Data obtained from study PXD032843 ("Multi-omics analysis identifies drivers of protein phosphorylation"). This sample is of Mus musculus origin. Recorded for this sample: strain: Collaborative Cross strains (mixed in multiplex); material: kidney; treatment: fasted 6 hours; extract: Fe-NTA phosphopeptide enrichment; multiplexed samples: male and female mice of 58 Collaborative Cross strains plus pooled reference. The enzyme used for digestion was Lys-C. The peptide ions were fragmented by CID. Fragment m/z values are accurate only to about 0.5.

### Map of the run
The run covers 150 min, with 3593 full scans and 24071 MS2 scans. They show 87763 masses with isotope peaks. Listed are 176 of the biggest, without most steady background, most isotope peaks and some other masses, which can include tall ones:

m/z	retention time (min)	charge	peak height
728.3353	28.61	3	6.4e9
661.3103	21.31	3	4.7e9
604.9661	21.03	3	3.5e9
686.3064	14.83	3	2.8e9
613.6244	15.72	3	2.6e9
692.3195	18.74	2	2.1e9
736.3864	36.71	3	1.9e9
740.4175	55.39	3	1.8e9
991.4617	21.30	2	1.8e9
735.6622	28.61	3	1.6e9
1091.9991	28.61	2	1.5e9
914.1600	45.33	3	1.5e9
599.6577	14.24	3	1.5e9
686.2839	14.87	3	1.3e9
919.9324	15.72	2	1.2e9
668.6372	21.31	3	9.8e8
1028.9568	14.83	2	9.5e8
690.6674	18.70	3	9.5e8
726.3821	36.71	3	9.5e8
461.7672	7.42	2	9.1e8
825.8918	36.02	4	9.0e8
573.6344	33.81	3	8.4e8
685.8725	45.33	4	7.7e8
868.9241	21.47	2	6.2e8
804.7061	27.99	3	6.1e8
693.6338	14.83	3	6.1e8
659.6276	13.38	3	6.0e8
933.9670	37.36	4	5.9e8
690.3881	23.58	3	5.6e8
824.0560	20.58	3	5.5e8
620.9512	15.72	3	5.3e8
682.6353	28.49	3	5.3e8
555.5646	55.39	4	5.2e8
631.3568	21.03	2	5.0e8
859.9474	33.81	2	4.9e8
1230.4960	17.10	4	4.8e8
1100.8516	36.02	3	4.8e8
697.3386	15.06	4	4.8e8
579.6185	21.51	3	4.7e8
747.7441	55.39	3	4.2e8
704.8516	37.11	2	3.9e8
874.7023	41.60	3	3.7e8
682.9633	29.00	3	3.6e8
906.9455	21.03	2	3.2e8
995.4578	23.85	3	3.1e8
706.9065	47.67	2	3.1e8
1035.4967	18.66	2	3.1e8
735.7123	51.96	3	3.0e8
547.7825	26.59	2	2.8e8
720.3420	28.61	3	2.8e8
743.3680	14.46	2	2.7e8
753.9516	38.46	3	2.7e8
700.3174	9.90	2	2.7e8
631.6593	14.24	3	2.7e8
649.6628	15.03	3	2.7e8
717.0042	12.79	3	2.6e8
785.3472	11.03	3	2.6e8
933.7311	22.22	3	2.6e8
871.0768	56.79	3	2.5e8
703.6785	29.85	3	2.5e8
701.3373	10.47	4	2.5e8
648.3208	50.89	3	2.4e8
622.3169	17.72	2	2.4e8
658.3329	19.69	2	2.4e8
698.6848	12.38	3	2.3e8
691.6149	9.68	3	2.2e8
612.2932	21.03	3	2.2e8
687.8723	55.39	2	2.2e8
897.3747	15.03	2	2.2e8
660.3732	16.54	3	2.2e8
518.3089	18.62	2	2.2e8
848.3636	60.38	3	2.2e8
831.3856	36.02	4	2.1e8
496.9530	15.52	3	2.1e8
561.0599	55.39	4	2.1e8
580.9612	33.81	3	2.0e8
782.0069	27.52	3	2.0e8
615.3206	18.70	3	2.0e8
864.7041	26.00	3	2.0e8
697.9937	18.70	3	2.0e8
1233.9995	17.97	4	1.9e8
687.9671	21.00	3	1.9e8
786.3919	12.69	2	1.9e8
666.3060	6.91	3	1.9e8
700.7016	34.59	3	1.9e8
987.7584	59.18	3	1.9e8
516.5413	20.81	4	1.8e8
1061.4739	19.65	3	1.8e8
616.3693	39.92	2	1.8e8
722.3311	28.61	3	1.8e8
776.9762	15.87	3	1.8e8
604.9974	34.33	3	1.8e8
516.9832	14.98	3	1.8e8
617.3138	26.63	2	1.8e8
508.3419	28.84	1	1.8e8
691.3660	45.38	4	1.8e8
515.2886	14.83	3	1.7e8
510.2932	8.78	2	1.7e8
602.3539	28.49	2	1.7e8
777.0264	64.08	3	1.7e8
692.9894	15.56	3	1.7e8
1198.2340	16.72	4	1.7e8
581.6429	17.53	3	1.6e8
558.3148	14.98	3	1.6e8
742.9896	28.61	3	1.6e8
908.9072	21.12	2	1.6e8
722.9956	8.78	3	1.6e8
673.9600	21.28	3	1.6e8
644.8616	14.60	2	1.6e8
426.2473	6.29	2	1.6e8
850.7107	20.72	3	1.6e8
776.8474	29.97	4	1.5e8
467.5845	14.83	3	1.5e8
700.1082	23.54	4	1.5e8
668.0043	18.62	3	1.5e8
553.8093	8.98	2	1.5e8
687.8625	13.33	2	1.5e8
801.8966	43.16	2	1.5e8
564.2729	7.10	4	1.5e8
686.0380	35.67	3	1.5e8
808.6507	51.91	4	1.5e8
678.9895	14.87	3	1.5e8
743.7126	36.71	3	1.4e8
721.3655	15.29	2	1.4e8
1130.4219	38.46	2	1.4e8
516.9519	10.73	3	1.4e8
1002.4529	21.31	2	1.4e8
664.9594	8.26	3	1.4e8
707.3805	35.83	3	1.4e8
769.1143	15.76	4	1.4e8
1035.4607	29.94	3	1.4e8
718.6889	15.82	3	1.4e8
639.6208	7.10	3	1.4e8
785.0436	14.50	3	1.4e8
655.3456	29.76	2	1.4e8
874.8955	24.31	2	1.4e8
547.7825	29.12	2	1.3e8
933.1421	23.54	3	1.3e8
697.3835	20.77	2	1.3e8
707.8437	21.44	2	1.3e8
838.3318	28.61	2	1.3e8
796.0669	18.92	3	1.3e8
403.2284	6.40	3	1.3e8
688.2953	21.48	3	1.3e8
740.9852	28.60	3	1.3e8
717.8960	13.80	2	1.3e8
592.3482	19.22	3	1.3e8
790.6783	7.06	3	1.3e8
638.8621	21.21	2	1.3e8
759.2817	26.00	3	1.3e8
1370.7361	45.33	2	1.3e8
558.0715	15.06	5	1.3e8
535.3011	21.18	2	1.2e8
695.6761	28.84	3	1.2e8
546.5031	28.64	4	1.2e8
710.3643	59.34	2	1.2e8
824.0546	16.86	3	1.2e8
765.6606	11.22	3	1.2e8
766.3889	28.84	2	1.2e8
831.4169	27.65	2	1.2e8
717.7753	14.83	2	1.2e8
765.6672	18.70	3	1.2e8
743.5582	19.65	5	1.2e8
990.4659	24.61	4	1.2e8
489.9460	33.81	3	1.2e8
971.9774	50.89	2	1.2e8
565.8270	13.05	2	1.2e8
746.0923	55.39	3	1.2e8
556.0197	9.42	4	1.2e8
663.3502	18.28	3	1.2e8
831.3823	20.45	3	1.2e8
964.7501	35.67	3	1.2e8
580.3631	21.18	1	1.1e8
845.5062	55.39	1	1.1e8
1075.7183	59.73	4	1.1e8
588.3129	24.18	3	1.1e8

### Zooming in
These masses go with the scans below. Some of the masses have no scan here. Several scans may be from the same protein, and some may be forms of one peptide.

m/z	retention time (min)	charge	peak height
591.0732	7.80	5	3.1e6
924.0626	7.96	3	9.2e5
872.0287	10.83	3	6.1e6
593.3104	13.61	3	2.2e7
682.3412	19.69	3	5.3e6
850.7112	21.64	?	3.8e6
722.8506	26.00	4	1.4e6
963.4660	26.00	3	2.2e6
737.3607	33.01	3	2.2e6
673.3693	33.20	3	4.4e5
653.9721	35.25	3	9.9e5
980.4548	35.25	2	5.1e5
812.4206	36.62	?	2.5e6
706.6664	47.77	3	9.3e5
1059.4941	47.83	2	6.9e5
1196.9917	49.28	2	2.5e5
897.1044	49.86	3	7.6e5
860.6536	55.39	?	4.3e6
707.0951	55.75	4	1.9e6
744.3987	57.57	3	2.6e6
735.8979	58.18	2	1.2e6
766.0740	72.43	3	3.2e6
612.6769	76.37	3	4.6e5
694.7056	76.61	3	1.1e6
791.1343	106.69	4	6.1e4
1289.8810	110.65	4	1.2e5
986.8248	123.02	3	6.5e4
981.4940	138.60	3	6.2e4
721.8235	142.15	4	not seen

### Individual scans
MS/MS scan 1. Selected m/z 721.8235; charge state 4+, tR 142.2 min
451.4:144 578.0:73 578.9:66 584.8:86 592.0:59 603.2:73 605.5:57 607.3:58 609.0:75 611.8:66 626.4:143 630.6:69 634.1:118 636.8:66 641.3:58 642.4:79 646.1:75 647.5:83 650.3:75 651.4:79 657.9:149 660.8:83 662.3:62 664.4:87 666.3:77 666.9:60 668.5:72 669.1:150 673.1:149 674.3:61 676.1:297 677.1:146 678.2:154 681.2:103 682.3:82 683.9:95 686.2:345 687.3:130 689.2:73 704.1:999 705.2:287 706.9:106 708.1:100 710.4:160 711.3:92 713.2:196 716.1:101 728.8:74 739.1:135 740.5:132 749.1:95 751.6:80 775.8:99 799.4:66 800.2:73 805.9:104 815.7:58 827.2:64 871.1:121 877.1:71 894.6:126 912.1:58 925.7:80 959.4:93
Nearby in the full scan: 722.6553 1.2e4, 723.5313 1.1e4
Assignments: no ion series assigned
Best hit: no peptide assigned

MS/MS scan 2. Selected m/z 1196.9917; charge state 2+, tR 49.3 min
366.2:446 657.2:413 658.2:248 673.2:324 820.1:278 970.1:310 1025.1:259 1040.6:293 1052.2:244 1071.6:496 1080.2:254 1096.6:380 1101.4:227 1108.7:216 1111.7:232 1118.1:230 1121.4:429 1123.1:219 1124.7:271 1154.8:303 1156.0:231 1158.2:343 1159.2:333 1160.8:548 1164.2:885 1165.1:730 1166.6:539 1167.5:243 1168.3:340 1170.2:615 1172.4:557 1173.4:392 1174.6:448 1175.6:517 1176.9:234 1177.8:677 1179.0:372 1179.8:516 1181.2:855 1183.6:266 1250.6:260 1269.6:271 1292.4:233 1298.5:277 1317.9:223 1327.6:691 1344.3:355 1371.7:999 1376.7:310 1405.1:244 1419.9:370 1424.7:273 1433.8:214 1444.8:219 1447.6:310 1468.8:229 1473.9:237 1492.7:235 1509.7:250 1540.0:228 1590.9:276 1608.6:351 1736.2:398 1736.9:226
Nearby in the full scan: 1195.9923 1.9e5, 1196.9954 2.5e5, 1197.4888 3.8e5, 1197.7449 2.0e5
Assignments: {"1327.6": "b8-NH3"}
Best hit: (tmtpro)-TLWT(ph)SENQGDEGDAGEGEN
Assignment confidence: long shot, 20%
Lower-ranked matches: (tmtpro)-TLWTS(ph)ENQGDEGDAGEGEN - long shot, 20%
From: 14-3-3 protein beta/alpha (Ywhab, Q9CQV8), if the peptide is right

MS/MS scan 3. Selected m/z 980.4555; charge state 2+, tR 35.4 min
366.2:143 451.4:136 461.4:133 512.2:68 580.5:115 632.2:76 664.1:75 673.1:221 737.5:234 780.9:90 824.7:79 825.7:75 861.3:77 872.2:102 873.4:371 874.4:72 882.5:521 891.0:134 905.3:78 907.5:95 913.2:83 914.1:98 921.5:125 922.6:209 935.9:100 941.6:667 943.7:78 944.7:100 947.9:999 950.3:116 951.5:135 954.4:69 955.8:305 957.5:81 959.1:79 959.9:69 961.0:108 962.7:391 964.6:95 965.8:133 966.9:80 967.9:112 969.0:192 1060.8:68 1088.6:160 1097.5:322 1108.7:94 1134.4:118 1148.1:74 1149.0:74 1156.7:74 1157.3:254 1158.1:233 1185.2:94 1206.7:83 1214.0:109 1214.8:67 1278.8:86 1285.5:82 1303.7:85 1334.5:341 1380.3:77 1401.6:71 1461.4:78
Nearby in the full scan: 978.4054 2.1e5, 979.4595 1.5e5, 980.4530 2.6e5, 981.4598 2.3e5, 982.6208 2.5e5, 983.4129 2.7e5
Assignments: {"941.6": "b6-H3PO4", "1088.6": "y6", "451.4": "y1", "461.4": "b2-H3PO4 or y5^2", "921.5": "y5", "580.5": "y2", "872.2": "b5", "1303.7": "y9-H3PO4", "1206.7": "y8-H3PO4", "824.7": "y4", "1401.6": "y9"}
Best hit: (tmtpro)-SS(ph)PSES(ph)PLMEK(tmtpro)
Assignment confidence: toss-up, 60%
Lower-ranked matches: (tmtpro)-S(ph)SPSES(ph)PLMEK(tmtpro) - long shot, 25%
From: Sodium-dependent phosphate transporter 1 (Slc20a1, Q61609)

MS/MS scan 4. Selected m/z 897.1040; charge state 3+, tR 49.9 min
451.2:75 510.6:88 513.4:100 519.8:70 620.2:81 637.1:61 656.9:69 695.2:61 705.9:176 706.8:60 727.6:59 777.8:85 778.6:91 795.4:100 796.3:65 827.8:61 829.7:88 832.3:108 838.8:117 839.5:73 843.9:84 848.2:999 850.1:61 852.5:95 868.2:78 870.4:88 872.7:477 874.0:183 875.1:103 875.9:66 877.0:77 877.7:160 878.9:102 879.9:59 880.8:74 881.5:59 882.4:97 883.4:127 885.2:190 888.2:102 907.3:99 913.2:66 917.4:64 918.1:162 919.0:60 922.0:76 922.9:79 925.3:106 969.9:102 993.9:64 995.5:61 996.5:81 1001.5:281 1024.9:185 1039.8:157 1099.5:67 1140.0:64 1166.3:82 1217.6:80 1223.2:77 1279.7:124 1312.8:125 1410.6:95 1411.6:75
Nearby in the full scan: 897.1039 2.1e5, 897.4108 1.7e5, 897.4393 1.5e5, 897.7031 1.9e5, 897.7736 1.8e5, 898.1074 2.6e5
Assignments: {"872.7": "b14^2", "705.9": "y13^2", "877.7": "y17-H3PO4^2", "883.4": "y16^2", "1312.8": "y13-H3PO4", "1279.7": "b9", "925.3": "b6", "969.9": "y18^2", "513.4": "y4", "907.3": "b6-H2O", "1410.6": "y13", "996.5": "b17-H2O^2", "620.2": "b3", "1411.6": "y13 13C", "656.9": "y13-H3PO4^2", "917.4": "y17-H2O^2"}
Best hit: (tmtpro)-EADMSSIQIPSSPPAHGS(ph)PQLR
Assignment confidence: very likely, 85%
Lower-ranked matches: (tmtpro)-EADMSSIQIPSS(ph)PPAHGSPQLR - long shot, 10%
From: Serine/threonine-protein phosphatase 6 regulatory subunit 1 (Ppp6r1, Q7TSI3)

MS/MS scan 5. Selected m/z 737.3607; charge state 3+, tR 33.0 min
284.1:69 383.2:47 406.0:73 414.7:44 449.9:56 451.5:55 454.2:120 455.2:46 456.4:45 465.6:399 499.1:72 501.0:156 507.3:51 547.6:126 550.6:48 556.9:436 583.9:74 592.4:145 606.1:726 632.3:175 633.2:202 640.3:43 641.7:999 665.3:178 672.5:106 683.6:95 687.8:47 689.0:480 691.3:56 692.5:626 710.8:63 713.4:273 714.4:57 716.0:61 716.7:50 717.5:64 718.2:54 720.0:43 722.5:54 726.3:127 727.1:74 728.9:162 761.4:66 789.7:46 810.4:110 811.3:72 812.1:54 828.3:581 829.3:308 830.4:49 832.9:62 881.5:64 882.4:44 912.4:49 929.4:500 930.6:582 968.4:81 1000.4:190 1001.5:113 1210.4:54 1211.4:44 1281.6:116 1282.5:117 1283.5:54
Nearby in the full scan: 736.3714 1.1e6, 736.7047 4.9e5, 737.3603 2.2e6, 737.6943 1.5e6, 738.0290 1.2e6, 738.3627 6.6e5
Assignments: {"641.7": "b10^2", "606.1": "b9^2", "828.3": "b5", "929.4": "y8", "556.9": "b9-H3PO4^2", "829.3": "b5 13C", "633.2": "y5", "1000.4": "y9", "632.3": "a3 or b10-H2O^2", "501.0": "y9^2", "592.4": "b10-H3PO4^2", "1282.5": "b10 13C", "1281.6": "b10", "1001.5": "y9 13C", "810.4": "b5-H2O or y16-H3PO4^2", "968.4": "a7 or b16^2", "761.4": "y6", "1210.4": "b9", "912.4": "y8-NH3", "1211.4": "b9 13C"}
Best hit: (tmtpro)-STS(ph)PAPADVAPAQEDLRT
Assignment confidence: toss-up, 60%
Lower-ranked matches: (tmtpro)-S(ph)TSPAPADVAPAQEDLRT - long shot, 20%; (tmtpro)-ST(ph)SPAPADVAPAQEDLRT - long shot, 10%
From: Ras GTPase-activating protein-binding protein 1 (G3bp1, P97855)

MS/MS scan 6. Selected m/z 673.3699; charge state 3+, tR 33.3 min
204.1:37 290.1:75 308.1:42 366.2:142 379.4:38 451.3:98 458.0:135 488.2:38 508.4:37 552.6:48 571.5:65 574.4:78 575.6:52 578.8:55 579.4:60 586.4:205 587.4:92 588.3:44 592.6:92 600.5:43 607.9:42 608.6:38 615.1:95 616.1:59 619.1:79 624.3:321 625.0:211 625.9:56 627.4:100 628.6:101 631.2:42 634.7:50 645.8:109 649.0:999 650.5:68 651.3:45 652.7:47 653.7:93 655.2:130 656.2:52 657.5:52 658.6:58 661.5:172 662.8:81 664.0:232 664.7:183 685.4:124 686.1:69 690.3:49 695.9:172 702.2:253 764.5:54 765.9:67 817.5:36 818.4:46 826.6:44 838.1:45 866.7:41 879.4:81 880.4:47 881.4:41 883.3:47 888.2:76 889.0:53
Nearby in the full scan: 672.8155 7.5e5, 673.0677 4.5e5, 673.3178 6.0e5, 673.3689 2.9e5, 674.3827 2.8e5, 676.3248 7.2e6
Assignments: {"649.0": "y3", "702.2": "y12-H3PO4^2", "685.4": "b11^2 or b12-H3PO4^2", "451.3": "y1", "764.5": "y4"}
Best hit: (tmtpro)-GRGSLAS(ph)GALDPTK(tmtpro)
Assignment confidence: likely, 70%
Lower-ranked matches: (tmtpro)-GRGS(ph)LASGALDPTK(tmtpro) - long shot, 20%
From: Breakpoint cluster region protein (Bcr, Q6PAJ1)

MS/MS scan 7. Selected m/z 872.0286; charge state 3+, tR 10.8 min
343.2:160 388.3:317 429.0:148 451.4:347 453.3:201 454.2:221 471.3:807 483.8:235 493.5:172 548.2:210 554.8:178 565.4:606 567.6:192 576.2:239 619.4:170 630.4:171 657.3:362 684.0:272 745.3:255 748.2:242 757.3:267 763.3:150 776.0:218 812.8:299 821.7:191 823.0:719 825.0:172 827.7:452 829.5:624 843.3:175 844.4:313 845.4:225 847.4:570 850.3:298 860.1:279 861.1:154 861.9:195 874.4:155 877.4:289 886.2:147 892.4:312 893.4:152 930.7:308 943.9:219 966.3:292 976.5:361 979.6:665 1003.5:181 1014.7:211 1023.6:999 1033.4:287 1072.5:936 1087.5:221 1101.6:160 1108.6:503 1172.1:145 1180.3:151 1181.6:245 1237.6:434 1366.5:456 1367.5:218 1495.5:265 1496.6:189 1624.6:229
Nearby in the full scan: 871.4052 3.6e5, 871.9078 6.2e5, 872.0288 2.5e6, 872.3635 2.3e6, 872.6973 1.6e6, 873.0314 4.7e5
Assignments: {"979.6": "b6", "565.4": "y2", "1108.6": "b7", "1366.5": "b9", "1237.6": "b8", "976.5": "b14-H3PO4^2", "451.4": "y1", "892.4": "y5-H3PO4", "812.8": "b11^2", "850.3": "b5", "877.4": "b12^2", "1033.4": "b15-H3PO4^2", "684.0": "b9^2", "1495.5": "b10", "1624.6": "b11", "1367.5": "b9 13C", "1496.6": "b10 13C", "619.4": "b8^2", "1101.6": "y6-H2O", "893.4": "y5-H3PO4 13C"}
Best hit: (tmtpro)-DGDEEEEEEEEES(ph)ENK(tmtpro)
Assignment confidence: near certain, 99%
From: Zinc finger E-box-binding homeobox 2 (Zeb2, Q9R0G7)

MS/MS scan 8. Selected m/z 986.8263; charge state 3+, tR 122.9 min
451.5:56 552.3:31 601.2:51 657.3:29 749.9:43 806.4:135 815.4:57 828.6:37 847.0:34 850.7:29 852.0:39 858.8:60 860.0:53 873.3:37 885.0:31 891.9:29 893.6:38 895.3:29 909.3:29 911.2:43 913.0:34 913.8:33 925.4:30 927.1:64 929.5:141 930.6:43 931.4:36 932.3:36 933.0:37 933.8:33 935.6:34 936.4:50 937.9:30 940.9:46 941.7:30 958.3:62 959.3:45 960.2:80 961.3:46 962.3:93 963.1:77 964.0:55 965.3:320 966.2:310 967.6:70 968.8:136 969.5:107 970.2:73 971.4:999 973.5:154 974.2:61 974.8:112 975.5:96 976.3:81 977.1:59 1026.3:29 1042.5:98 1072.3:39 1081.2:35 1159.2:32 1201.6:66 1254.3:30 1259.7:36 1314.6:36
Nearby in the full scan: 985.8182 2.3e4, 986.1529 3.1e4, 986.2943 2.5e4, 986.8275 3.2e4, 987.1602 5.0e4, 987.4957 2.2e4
Assignments: {"929.5": "y5", "806.4": "b11-H2O^2", "1042.5": "y6", "1201.6": "b7", "451.5": "y1", "930.6": "y5 13C", "1314.6": "b8", "552.3": "y2"}
Best hit: (tmtpro)-VC(cam)S(ph)IDLEIDSLSSLLDDM(ox)TK(tmtpro)
Assignment confidence: very likely, 90%
From: Zyxin (Zyx, Q62523)

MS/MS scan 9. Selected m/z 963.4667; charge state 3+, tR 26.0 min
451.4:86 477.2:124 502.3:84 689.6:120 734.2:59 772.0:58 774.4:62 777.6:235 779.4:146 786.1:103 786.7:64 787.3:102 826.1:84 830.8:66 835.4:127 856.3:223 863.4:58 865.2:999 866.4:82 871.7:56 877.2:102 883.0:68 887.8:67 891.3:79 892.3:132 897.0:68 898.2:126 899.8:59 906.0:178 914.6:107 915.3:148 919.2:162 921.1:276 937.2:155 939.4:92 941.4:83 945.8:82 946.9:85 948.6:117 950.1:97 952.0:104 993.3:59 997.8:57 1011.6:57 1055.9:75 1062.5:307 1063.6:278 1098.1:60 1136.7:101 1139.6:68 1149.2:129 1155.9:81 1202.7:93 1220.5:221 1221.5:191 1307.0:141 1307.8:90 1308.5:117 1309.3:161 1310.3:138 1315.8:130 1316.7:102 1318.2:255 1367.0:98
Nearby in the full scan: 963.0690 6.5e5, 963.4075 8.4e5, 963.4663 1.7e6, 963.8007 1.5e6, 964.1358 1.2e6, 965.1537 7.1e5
Assignments: {"865.2": "b13-H3PO4^2", "1062.5": "y7", "1220.5": "b8", "1221.5": "b8 13C", "779.4": "y4", "892.3": "y13^2", "835.4": "y12^2 or a5", "477.2": "b2", "786.1": "y12-H3PO4^2", "787.3": "b11^2", "451.4": "y1", "1155.9": "b18^2", "891.3": "y5-NH3", "1055.9": "b16^2", "830.8": "b12^2", "734.2": "b4", "899.8": "y14-H3PO4^2", "863.4": "b5"}
Best hit: (tmtpro)-GDQEEELDRPVSS(ph)PGEAEQK(tmtpro)
Assignment confidence: very likely, 90%
Lower-ranked matches: (tmtpro)-GDQEEELDRPVS(ph)SPGEAEQK(tmtpro) - long shot, 5%
From: Zinc finger ZZ-type and EF-hand domain-containing protein 1 (Zzef1, Q5SSH7)

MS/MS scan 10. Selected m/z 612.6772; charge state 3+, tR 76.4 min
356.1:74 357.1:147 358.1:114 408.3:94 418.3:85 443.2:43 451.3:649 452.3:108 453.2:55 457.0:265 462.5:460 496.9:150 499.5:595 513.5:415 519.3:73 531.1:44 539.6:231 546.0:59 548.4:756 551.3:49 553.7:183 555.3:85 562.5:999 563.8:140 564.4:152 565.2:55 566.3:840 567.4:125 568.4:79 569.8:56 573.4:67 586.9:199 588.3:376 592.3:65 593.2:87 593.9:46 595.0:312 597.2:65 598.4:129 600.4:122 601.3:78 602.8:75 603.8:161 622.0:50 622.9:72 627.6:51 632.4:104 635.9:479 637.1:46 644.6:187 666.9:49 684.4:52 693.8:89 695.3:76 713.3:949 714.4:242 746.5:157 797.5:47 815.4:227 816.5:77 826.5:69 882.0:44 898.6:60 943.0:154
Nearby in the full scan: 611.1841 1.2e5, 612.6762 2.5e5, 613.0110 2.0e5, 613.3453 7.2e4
Assignments: {"562.5": "b7^2", "713.3": "y3", "566.3": "y2", "451.3": "y1", "635.9": "b8^2", "462.5": "y5^2", "513.5": "b7-H3PO4^2", "714.4": "y3 13C", "815.4": "b5-H3PO4", "586.9": "b8-H3PO4^2", "644.6": "b9-H3PO4^2", "746.5": "b4", "496.9": "b6-H2O^2 or y6-H3PO4^2", "357.1": "y3^2", "567.4": "y2 13C", "452.3": "y1 13C", "632.4": "b3", "408.3": "b5-H3PO4^2", "693.8": "b9^2", "418.3": "b1", "816.5": "b5-H3PO4 13C", "695.3": "y3-H2O", "602.8": "y7^2", "519.3": "b2", "826.5": "y4", "546.0": "y6^2"}
Best hit: (tmtpro)-LTLNS(ph)PIFDK(tmtpro)
Assignment confidence: near certain, 99%
From: Cyclin-dependent kinase 16 (Cdk16, Q04735)

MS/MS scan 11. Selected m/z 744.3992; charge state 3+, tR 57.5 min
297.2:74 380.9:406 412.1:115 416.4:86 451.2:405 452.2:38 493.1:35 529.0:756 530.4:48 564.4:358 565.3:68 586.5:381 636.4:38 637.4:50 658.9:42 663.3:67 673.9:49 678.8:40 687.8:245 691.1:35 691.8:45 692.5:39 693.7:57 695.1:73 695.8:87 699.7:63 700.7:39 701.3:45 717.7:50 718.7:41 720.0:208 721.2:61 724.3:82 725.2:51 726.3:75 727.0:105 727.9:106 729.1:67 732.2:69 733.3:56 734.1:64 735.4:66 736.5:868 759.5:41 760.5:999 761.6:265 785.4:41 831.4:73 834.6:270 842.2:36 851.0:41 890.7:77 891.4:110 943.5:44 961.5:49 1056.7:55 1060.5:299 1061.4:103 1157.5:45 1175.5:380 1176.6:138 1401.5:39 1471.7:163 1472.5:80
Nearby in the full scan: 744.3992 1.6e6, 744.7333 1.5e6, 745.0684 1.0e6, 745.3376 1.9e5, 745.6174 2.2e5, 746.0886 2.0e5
Assignments: {"760.5": "y4", "529.0": "y7^2", "380.9": "y4^2", "451.2": "y1", "586.5": "y8^2", "1175.5": "b8", "564.4": "y2", "1060.5": "b7", "834.6": "b13^2", "761.6": "y4 13C", "687.8": "b11-H3PO4^2", "1471.7": "b11", "1176.6": "b8 13C", "891.4": "b14^2", "727.0": "y11-H2O^2", "1061.4": "b7 13C", "416.4": "y5^2", "565.3": "y2 13C", "663.3": "b4-H3PO4", "1056.7": "y7", "961.5": "b6", "1157.5": "b8-H2O", "691.8": "b10-H2O^2", "943.5": "b6-H2O", "452.2": "y1 13C"}
Best hit: (tmtpro)-DS(ph)SSSLVDPQAPVIK(tmtpro)
Assignment confidence: toss-up, 40%
Lower-ranked matches: (tmtpro)-DSS(ph)SSLVDPQAPVIK(tmtpro) - long shot, 25%; (tmtpro)-DSSS(ph)SLVDPQAPVIK(tmtpro) - long shot, 25%; (tmtpro)-DSSSS(ph)LVDPQAPVIK(tmtpro) - long shot, 10%
From: FERM, ARHGEF and pleckstrin domain-containing protein 2 (Farp2, Q91VS8)

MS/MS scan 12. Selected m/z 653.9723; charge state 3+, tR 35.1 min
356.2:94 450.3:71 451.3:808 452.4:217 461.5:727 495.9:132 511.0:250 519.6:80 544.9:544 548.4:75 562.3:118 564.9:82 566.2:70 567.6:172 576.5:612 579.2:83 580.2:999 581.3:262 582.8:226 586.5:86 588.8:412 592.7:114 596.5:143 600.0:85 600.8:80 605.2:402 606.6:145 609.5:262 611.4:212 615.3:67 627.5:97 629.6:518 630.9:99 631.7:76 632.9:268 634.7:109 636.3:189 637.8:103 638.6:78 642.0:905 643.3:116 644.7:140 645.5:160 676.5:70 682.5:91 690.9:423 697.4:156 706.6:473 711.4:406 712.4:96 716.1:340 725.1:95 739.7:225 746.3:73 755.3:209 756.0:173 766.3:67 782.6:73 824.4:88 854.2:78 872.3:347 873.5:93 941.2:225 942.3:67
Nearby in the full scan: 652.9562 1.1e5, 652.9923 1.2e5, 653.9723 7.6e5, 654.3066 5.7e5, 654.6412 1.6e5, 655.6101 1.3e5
Assignments: {"580.2": "y2", "642.0": "b9-H3PO4^2", "451.3": "y1", "461.5": "y5^2", "576.5": "b8-H3PO4^2", "544.9": "y6^2", "706.6": "b10-H3PO4^2", "690.9": "b9^2", "711.4": "y3", "872.3": "b5", "609.5": "y7^2", "581.3": "y2 13C", "452.4": "y1 13C", "755.3": "b10^2", "495.9": "y6-H3PO4^2", "562.3": "y2-H2O", "712.4": "y3 13C", "824.4": "y4", "854.2": "b5-H2O", "746.3": "b10-H2O^2"}
Best hit: (tmtpro)-SS(ph)PSES(ph)PLMEK(tmtpro)
Assignment confidence: likely, 80%
Lower-ranked matches: (tmtpro)-S(ph)SPSES(ph)PLMEK(tmtpro) - long shot, 15%
From: Sodium-dependent phosphate transporter 1 (Slc20a1, Q61609)

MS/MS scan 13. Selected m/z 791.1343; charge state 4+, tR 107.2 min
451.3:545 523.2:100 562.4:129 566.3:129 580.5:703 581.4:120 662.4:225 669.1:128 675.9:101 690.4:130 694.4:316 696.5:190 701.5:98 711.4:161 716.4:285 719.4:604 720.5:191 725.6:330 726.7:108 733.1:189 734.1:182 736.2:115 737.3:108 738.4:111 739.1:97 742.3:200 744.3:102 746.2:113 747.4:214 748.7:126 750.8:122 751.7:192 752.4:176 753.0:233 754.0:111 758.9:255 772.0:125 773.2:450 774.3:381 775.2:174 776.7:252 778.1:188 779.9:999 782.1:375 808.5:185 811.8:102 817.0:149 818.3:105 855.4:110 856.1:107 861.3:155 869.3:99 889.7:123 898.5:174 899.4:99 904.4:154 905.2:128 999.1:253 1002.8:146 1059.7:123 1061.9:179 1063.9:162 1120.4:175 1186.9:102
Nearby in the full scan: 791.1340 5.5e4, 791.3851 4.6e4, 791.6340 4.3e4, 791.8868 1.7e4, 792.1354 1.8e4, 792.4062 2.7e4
Assignments: {"580.5": "y2", "719.4": "b4", "451.3": "y1", "694.4": "b10^2", "999.1": "b15^2", "720.5": "b4 13C", "808.5": "y4", "1059.7": "y15^2", "581.4": "y2 13C"}
Best hit: (tmtpro)-DGELPVEDDIDLS(ph)DVELDDLEK(tmtpro)
Assignment confidence: very likely, 90%
From: Protein disulfide-isomerase A6 (Pdia6, Q922R8)

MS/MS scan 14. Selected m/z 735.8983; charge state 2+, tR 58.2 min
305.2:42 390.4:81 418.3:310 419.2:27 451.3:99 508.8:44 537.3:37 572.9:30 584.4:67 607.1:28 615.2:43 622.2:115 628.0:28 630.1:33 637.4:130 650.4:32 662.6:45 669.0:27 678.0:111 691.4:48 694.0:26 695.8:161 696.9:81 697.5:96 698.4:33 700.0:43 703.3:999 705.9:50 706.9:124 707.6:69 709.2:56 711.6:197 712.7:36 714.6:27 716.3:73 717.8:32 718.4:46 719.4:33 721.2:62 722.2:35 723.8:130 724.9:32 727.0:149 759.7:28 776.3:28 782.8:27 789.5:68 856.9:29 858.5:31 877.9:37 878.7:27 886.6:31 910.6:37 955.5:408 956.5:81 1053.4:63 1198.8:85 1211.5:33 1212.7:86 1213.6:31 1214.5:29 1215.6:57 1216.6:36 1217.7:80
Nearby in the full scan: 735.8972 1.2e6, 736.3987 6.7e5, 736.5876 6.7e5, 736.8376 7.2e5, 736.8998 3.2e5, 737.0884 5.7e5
Assignments: {"955.5": "y9-H3PO4", "418.3": "b1", "727.0": "parent-H2O^2", "1198.8": "b9-H3PO4", "390.4": "a1", "789.5": "y7", "584.4": "b3-H3PO4", "1053.4": "y9", "858.5": "y8-H3PO4", "419.2": "b1 13C"}
Best hit: (tmtpro)-LPS(ph)SSLLVDR
Assignment confidence: likely, 75%
Lower-ranked matches: (tmtpro)-LPSSS(ph)LLVDR - long shot, 5%
From: Starch-binding domain-containing protein 1 (Stbd1, Q8C7E7)

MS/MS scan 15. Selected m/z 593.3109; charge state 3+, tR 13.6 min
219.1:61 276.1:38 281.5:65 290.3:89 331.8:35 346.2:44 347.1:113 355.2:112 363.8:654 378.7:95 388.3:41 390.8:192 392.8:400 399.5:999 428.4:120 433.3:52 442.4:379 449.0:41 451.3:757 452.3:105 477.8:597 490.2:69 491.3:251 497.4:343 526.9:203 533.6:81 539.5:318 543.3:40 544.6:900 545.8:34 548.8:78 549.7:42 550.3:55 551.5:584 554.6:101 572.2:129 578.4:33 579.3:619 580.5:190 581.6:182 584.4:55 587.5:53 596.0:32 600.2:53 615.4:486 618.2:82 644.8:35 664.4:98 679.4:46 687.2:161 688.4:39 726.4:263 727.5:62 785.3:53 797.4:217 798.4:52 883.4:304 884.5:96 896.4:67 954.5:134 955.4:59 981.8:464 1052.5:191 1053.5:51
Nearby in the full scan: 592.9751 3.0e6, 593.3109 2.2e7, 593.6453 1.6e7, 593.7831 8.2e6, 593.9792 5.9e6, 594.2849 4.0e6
Assignments: no ion series assigned
Best hit: no reliable match

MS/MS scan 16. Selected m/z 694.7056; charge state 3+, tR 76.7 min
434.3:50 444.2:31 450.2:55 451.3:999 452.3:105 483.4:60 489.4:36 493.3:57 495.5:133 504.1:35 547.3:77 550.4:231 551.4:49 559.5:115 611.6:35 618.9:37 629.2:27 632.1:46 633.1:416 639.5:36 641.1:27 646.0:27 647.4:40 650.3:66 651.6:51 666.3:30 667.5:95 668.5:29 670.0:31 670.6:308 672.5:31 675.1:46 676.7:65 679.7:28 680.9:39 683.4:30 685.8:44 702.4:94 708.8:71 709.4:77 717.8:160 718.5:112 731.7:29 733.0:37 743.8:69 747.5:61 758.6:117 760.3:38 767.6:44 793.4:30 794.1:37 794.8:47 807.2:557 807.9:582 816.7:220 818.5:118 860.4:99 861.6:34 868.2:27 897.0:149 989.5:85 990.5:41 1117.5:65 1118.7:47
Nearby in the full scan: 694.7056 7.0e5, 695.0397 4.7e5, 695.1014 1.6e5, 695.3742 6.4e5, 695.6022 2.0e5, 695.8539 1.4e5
Assignments: {"451.3": "y1", "807.2": "b11-H2O^2", "633.1": "b8^2", "550.4": "y2", "816.7": "b11^2", "717.8": "b10-H3PO4^2", "495.5": "b6^2", "818.5": "y4", "559.5": "b7^2", "452.3": "y1 13C", "860.4": "b5", "667.5": "b9-H3PO4^2", "989.5": "b6", "547.3": "y6^2", "1117.5": "b7", "747.5": "b4", "551.4": "y2 13C", "990.5": "b6 13C", "861.6": "b5 13C"}
Best hit: (tmtpro)-DVLDIEQFS(ph)TVK(tmtpro)
Assignment confidence: very likely, 95%
Lower-ranked matches: (tmtpro)-DVLDIEQFST(ph)VK(tmtpro) - long shot, 5%
From: G protein-coupled receptor kinase 5 (Grk5, Q8VEB1) (or a close relative)

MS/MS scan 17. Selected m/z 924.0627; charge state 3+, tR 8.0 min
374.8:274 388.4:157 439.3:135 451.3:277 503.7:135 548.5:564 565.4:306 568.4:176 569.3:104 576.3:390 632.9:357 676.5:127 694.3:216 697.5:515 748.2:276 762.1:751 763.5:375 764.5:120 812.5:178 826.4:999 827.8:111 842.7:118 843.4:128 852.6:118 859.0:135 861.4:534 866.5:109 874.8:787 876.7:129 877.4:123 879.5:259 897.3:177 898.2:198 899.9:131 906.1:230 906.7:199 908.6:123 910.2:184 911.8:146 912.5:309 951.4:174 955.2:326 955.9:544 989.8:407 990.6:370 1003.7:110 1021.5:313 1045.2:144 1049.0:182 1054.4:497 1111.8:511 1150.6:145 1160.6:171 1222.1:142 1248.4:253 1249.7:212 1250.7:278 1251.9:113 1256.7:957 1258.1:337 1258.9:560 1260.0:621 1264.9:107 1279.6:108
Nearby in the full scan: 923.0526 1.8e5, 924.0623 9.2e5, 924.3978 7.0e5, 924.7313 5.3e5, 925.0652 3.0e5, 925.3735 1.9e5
Relative to scan 7, the neutral mass is about 156.10 Da heavier. Shared peaks include that scan's y1 and y2. Shifted by that mass, divided by the ion's charge: scan 7's b8^2 to 697.5 (b9^2 here), b9^2 to 762.1 (b10^2 here), b12^2 to 955.2 (b13^2 here).
Assignments: {"826.4": "b11^2", "762.1": "b10^2", "548.5": "a2", "861.4": "y4", "697.5": "b9^2", "1054.4": "b15-H3PO4^2", "989.8": "b14-H3PO4^2", "576.3": "b2", "632.9": "b8^2", "955.2": "b13^2", "1021.5": "y6-H3PO4", "565.4": "y2", "451.3": "y1", "748.2": "b4", "374.8": "b4^2", "1248.4": "y7", "694.3": "y3", "1049.0": "y15-H3PO4^2", "568.4": "b7^2", "1160.6": "b16^2", "1150.6": "y7-H3PO4", "439.3": "b5^2", "503.7": "b6^2", "843.4": "y4-H2O", "877.4": "b5", "1279.6": "y8-H3PO4"}
Best hit: (tmtpro)-RDGDEEEEEEEEES(ph)ENK(tmtpro)
Assignment confidence: near certain, 99%
From: Zinc finger E-box-binding homeobox 2 (Zeb2, Q9R0G7)

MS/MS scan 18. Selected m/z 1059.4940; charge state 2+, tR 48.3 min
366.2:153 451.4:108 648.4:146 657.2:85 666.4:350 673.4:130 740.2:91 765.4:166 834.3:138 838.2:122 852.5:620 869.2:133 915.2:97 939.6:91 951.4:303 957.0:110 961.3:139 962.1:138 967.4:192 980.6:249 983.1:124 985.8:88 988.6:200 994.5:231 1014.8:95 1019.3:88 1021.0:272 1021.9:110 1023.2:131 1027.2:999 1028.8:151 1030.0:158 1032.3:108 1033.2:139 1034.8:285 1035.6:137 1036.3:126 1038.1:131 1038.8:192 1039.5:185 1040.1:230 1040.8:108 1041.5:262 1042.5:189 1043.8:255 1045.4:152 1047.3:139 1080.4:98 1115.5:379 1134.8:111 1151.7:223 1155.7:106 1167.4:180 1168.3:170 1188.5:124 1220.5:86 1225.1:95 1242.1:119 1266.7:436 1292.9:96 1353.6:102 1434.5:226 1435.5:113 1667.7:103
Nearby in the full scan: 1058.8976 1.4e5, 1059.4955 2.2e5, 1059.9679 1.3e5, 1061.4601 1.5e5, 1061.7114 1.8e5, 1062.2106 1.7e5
Assignments: {"852.5": "y5", "1266.7": "b11", "666.4": "y3", "951.4": "y6", "1434.5": "b13-H2O", "1151.7": "y8", "967.4": "b8", "1167.4": "b10", "765.4": "y4", "366.2": "a3", "648.4": "y3-H2O", "838.2": "b7", "1435.5": "b13-H2O 13C", "451.4": "y1", "1667.7": "b15", "1353.6": "b12", "1080.4": "y7", "740.2": "b7-H3PO4"}
Best hit: (ac)-ALS(ph)EDEAEAEVSVNTK(tmtpro)
Assignment confidence: near certain, 99%
From: Centrosomal protein of 68 kDa (Cep68, Q8C0D9)

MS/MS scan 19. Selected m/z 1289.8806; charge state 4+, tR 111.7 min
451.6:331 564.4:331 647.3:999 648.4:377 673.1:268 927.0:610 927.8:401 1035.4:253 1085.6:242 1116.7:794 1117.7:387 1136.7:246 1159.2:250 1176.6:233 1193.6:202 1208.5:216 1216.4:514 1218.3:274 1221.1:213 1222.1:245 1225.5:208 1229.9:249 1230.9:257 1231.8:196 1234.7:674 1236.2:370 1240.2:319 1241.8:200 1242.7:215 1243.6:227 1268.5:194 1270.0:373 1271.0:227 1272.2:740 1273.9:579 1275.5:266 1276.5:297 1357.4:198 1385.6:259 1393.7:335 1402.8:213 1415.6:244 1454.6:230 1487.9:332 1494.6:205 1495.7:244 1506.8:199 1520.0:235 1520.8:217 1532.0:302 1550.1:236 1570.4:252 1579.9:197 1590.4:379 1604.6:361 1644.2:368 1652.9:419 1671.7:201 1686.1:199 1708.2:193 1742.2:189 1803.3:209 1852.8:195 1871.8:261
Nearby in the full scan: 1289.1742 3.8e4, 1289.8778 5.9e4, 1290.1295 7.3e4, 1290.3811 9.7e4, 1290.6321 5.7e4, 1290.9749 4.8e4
Assignments: {"647.3": "b3", "1116.7": "b7", "1234.7": "y8", "927.0": "y13^2", "1273.9": "y19^2", "1117.7": "b7 13C", "648.4": "b3 13C", "1604.6": "y25^2", "564.4": "y2", "1159.2": "y17^2", "1415.6": "y9", "1085.6": "y16^2", "1686.1": "y26^2"}
Best hit: (tmtpro)-QTLPPFQPQITDDYGLDNFDTQFTSEPVQLT(ph)PDDEDVIK(tmtpro) isolated at M+1
Assignment confidence: likely, 75%
From: Protein kinase C zeta type (Prkcz, Q02956), if the peptide is right

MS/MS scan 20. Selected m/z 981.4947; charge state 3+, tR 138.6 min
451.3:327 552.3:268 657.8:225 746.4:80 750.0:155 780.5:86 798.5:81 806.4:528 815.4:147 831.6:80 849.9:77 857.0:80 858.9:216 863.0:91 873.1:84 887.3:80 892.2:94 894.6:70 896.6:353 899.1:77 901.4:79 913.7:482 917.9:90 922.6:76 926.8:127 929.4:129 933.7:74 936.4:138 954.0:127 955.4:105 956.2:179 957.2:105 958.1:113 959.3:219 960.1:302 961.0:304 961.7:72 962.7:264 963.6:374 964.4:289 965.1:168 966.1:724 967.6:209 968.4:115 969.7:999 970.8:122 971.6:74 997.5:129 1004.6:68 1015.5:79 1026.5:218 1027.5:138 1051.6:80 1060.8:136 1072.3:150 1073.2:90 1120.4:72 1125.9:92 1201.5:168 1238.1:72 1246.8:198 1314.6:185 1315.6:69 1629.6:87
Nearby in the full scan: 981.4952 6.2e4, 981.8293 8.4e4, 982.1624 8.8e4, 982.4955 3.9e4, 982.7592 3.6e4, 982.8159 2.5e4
Against scan 8, the neutral mass is about 15.99 Da lighter. Shared peaks include scan 8's b7, b8, y1 and y2. Shifted by that mass: that scan's y5 to 913.7, y6 to 1026.5.
Assignments: {"913.7": "y5", "451.3": "y1", "552.3": "y2", "657.8": "b8^2 or y9^2", "959.3": "b5 or b14^2", "1026.5": "y6", "858.9": "b12^2", "1246.8": "b19^2", "1314.6": "b8", "1201.5": "b7", "750.0": "b10-H2O^2", "1072.3": "b6", "815.4": "b11^2 or y12^2", "936.4": "y14^2", "1027.5": "y6 13C", "1629.6": "b11", "798.5": "y4", "746.4": "b4-H3PO4", "1015.5": "b15^2", "849.9": "b12-H2O^2", "1315.6": "b8 13C"}
Best hit: (tmtpro)-VC(cam)S(ph)IDLEIDSLSSLLDDMTK(tmtpro)
Assignment confidence: very likely, 95%
From: Zyxin (Zyx, Q62523)

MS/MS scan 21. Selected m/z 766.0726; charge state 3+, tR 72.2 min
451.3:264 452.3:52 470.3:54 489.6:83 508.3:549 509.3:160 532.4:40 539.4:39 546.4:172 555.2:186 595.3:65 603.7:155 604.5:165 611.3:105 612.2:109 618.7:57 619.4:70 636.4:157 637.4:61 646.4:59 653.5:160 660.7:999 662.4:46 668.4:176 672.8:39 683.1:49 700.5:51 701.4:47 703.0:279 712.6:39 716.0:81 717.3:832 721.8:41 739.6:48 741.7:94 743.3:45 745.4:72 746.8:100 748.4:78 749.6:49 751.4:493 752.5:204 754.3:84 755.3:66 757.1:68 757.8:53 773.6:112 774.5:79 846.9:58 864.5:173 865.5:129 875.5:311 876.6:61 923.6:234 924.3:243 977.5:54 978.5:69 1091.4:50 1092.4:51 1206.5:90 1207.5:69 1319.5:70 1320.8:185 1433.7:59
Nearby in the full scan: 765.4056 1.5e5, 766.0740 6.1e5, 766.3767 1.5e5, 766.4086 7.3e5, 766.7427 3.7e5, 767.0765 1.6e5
Assignments: {"660.7": "b9^2", "717.3": "b10^2", "508.3": "y2", "751.4": "y4", "451.3": "y1", "923.6": "b14^2", "752.5": "y4 13C", "555.2": "b8-H3PO4^2", "668.4": "b10-H3PO4^2", "864.5": "y5", "509.3": "y2 13C", "636.4": "y3", "603.7": "b8^2 or y8^2", "773.6": "b11^2", "611.3": "b9-H3PO4^2", "1206.5": "b8", "489.6": "y6^2 or b6^2", "619.4": "y3-NH3", "978.5": "b6", "1207.5": "b8 13C", "637.4": "y3 13C", "977.5": "y6", "452.3": "y1 13C", "1091.4": "b7", "539.4": "b2"}
Best hit: (tmtpro)-AYSGS(ph)QIDILIDQGK(tmtpro)
Assignment confidence: toss-up, 55%
Lower-ranked matches: (tmtpro)-AYS(ph)GSQIDILIDQGK(tmtpro) - toss-up, 45%
From: S-formylglutathione hydrolase (Esd, Q9R0P3)

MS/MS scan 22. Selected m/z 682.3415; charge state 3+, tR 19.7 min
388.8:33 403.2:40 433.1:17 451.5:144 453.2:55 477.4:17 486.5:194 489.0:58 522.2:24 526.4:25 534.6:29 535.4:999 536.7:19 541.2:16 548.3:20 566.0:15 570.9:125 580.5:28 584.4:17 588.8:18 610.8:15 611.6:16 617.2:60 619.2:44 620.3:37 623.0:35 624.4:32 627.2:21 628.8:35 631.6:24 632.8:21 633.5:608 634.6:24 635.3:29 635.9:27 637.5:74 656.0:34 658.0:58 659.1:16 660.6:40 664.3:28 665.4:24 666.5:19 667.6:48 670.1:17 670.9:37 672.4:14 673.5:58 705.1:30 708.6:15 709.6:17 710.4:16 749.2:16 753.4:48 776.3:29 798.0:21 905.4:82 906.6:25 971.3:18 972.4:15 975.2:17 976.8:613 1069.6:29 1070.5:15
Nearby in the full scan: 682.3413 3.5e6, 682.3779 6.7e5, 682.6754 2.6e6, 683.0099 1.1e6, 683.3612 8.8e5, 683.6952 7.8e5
Assignments: {"535.4": "y7^2", "976.8": "b7", "486.5": "y7-H3PO4^2", "451.5": "y1", "570.9": "y8^2", "905.4": "b6", "637.5": "y3", "489.0": "b7^2", "670.9": "y10^2", "656.0": "b11-H3PO4^2", "1069.6": "y7", "580.5": "y2", "906.6": "b6 13C", "798.0": "b13^2", "1070.5": "y7 13C"}
Best hit: (tmtpro)-AEEAAEAPS(ph)PAGEK(tmtpro)
Assignment confidence: near certain, 99%
From: Msx2-interacting protein (Spen, Q62504)

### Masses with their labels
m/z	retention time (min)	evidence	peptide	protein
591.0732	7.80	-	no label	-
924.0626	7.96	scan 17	(tmtpro)-RDGDEEEEEEEEES(ph)ENK(tmtpro)	Zeb2
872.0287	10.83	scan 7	(tmtpro)-DGDEEEEEEEEES(ph)ENK(tmtpro)	Zeb2
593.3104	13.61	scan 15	no label	-
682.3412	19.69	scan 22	(tmtpro)-AEEAAEAPS(ph)PAGEK(tmtpro)	Spen
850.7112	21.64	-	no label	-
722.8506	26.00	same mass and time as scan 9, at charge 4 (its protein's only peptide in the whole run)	(tmtpro)-GDQEEELDRPVSS(ph)PGEAEQK(tmtpro) (site uncertain)	Zzef1 (rests on one peptide)
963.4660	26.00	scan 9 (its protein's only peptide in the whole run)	(tmtpro)-GDQEEELDRPVSS(ph)PGEAEQK(tmtpro) (site uncertain)	Zzef1 (rests on one peptide)
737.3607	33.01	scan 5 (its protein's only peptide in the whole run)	(tmtpro)-STS(ph)PAPADVAPAQEDLRT (site uncertain)	G3bp1 (rests on one peptide)
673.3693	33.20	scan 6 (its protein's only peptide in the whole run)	(tmtpro)-GRGSLAS(ph)GALDPTK(tmtpro) (site uncertain)	Bcr (rests on one peptide)
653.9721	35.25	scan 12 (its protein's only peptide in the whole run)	(tmtpro)-SS(ph)PSES(ph)PLMEK(tmtpro) (site uncertain)	Slc20a1 (rests on one peptide)
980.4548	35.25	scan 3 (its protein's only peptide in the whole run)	(tmtpro)-SS(ph)PSES(ph)PLMEK(tmtpro) (site uncertain)	Slc20a1 (rests on one peptide)
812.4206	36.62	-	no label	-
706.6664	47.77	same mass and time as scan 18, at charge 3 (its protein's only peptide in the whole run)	(ac)-ALS(ph)EDEAEAEVSVNTK(tmtpro)	Cep68 (rests on one peptide)
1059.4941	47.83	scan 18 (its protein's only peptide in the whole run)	(ac)-ALS(ph)EDEAEAEVSVNTK(tmtpro)	Cep68 (rests on one peptide)
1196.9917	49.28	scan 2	(tmtpro)-TLWT(ph)SENQGDEGDAGEGEN (only a guess)	Ywhab, if the peptide is right
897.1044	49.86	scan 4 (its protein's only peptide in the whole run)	(tmtpro)-EADMSSIQIPSSPPAHGS(ph)PQLR (site uncertain)	Ppp6r1 (rests on one peptide)
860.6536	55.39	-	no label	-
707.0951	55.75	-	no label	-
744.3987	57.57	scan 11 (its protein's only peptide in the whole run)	(tmtpro)-DS(ph)SSSLVDPQAPVIK(tmtpro) (site uncertain)	Farp2 (rests on one peptide)
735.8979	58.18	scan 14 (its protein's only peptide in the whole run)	(tmtpro)-LPS(ph)SSLLVDR (site uncertain)	Stbd1 (rests on one peptide)
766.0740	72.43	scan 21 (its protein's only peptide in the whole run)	(tmtpro)-AYSGS(ph)QIDILIDQGK(tmtpro) (site uncertain)	Esd (rests on one peptide)
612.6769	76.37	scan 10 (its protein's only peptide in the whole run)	(tmtpro)-LTLNS(ph)PIFDK(tmtpro)	Cdk16 (rests on one peptide)
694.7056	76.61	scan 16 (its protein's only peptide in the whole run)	(tmtpro)-DVLDIEQFS(ph)TVK(tmtpro) (site uncertain)	Grk5 (or a close relative) (rests on one peptide)
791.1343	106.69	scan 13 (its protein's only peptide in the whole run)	(tmtpro)-DGELPVEDDIDLS(ph)DVELDDLEK(tmtpro)	Pdia6 (rests on one peptide)
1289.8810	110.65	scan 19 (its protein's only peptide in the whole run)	(tmtpro)-QTLPPFQPQITDDYGLDNFDTQFTSEPVQLT(ph)PDDEDVIK(tmtpro) isolated at M+1 (uncertain)	Prkcz, if the peptide is right (rests on one peptide)
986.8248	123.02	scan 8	(tmtpro)-VC(cam)S(ph)IDLEIDSLSSLLDDM(ox)TK(tmtpro)	Zyx
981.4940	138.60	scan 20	(tmtpro)-VC(cam)S(ph)IDLEIDSLSSLLDDMTK(tmtpro)	Zyx
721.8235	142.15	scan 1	no label	-

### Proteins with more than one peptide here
- Scans 7 and 17: 2 peptides of Zinc finger E-box-binding homeobox 2 (Zeb2, Q9R0G7). These scans cover residues 1154-1170 of its 1215 residues.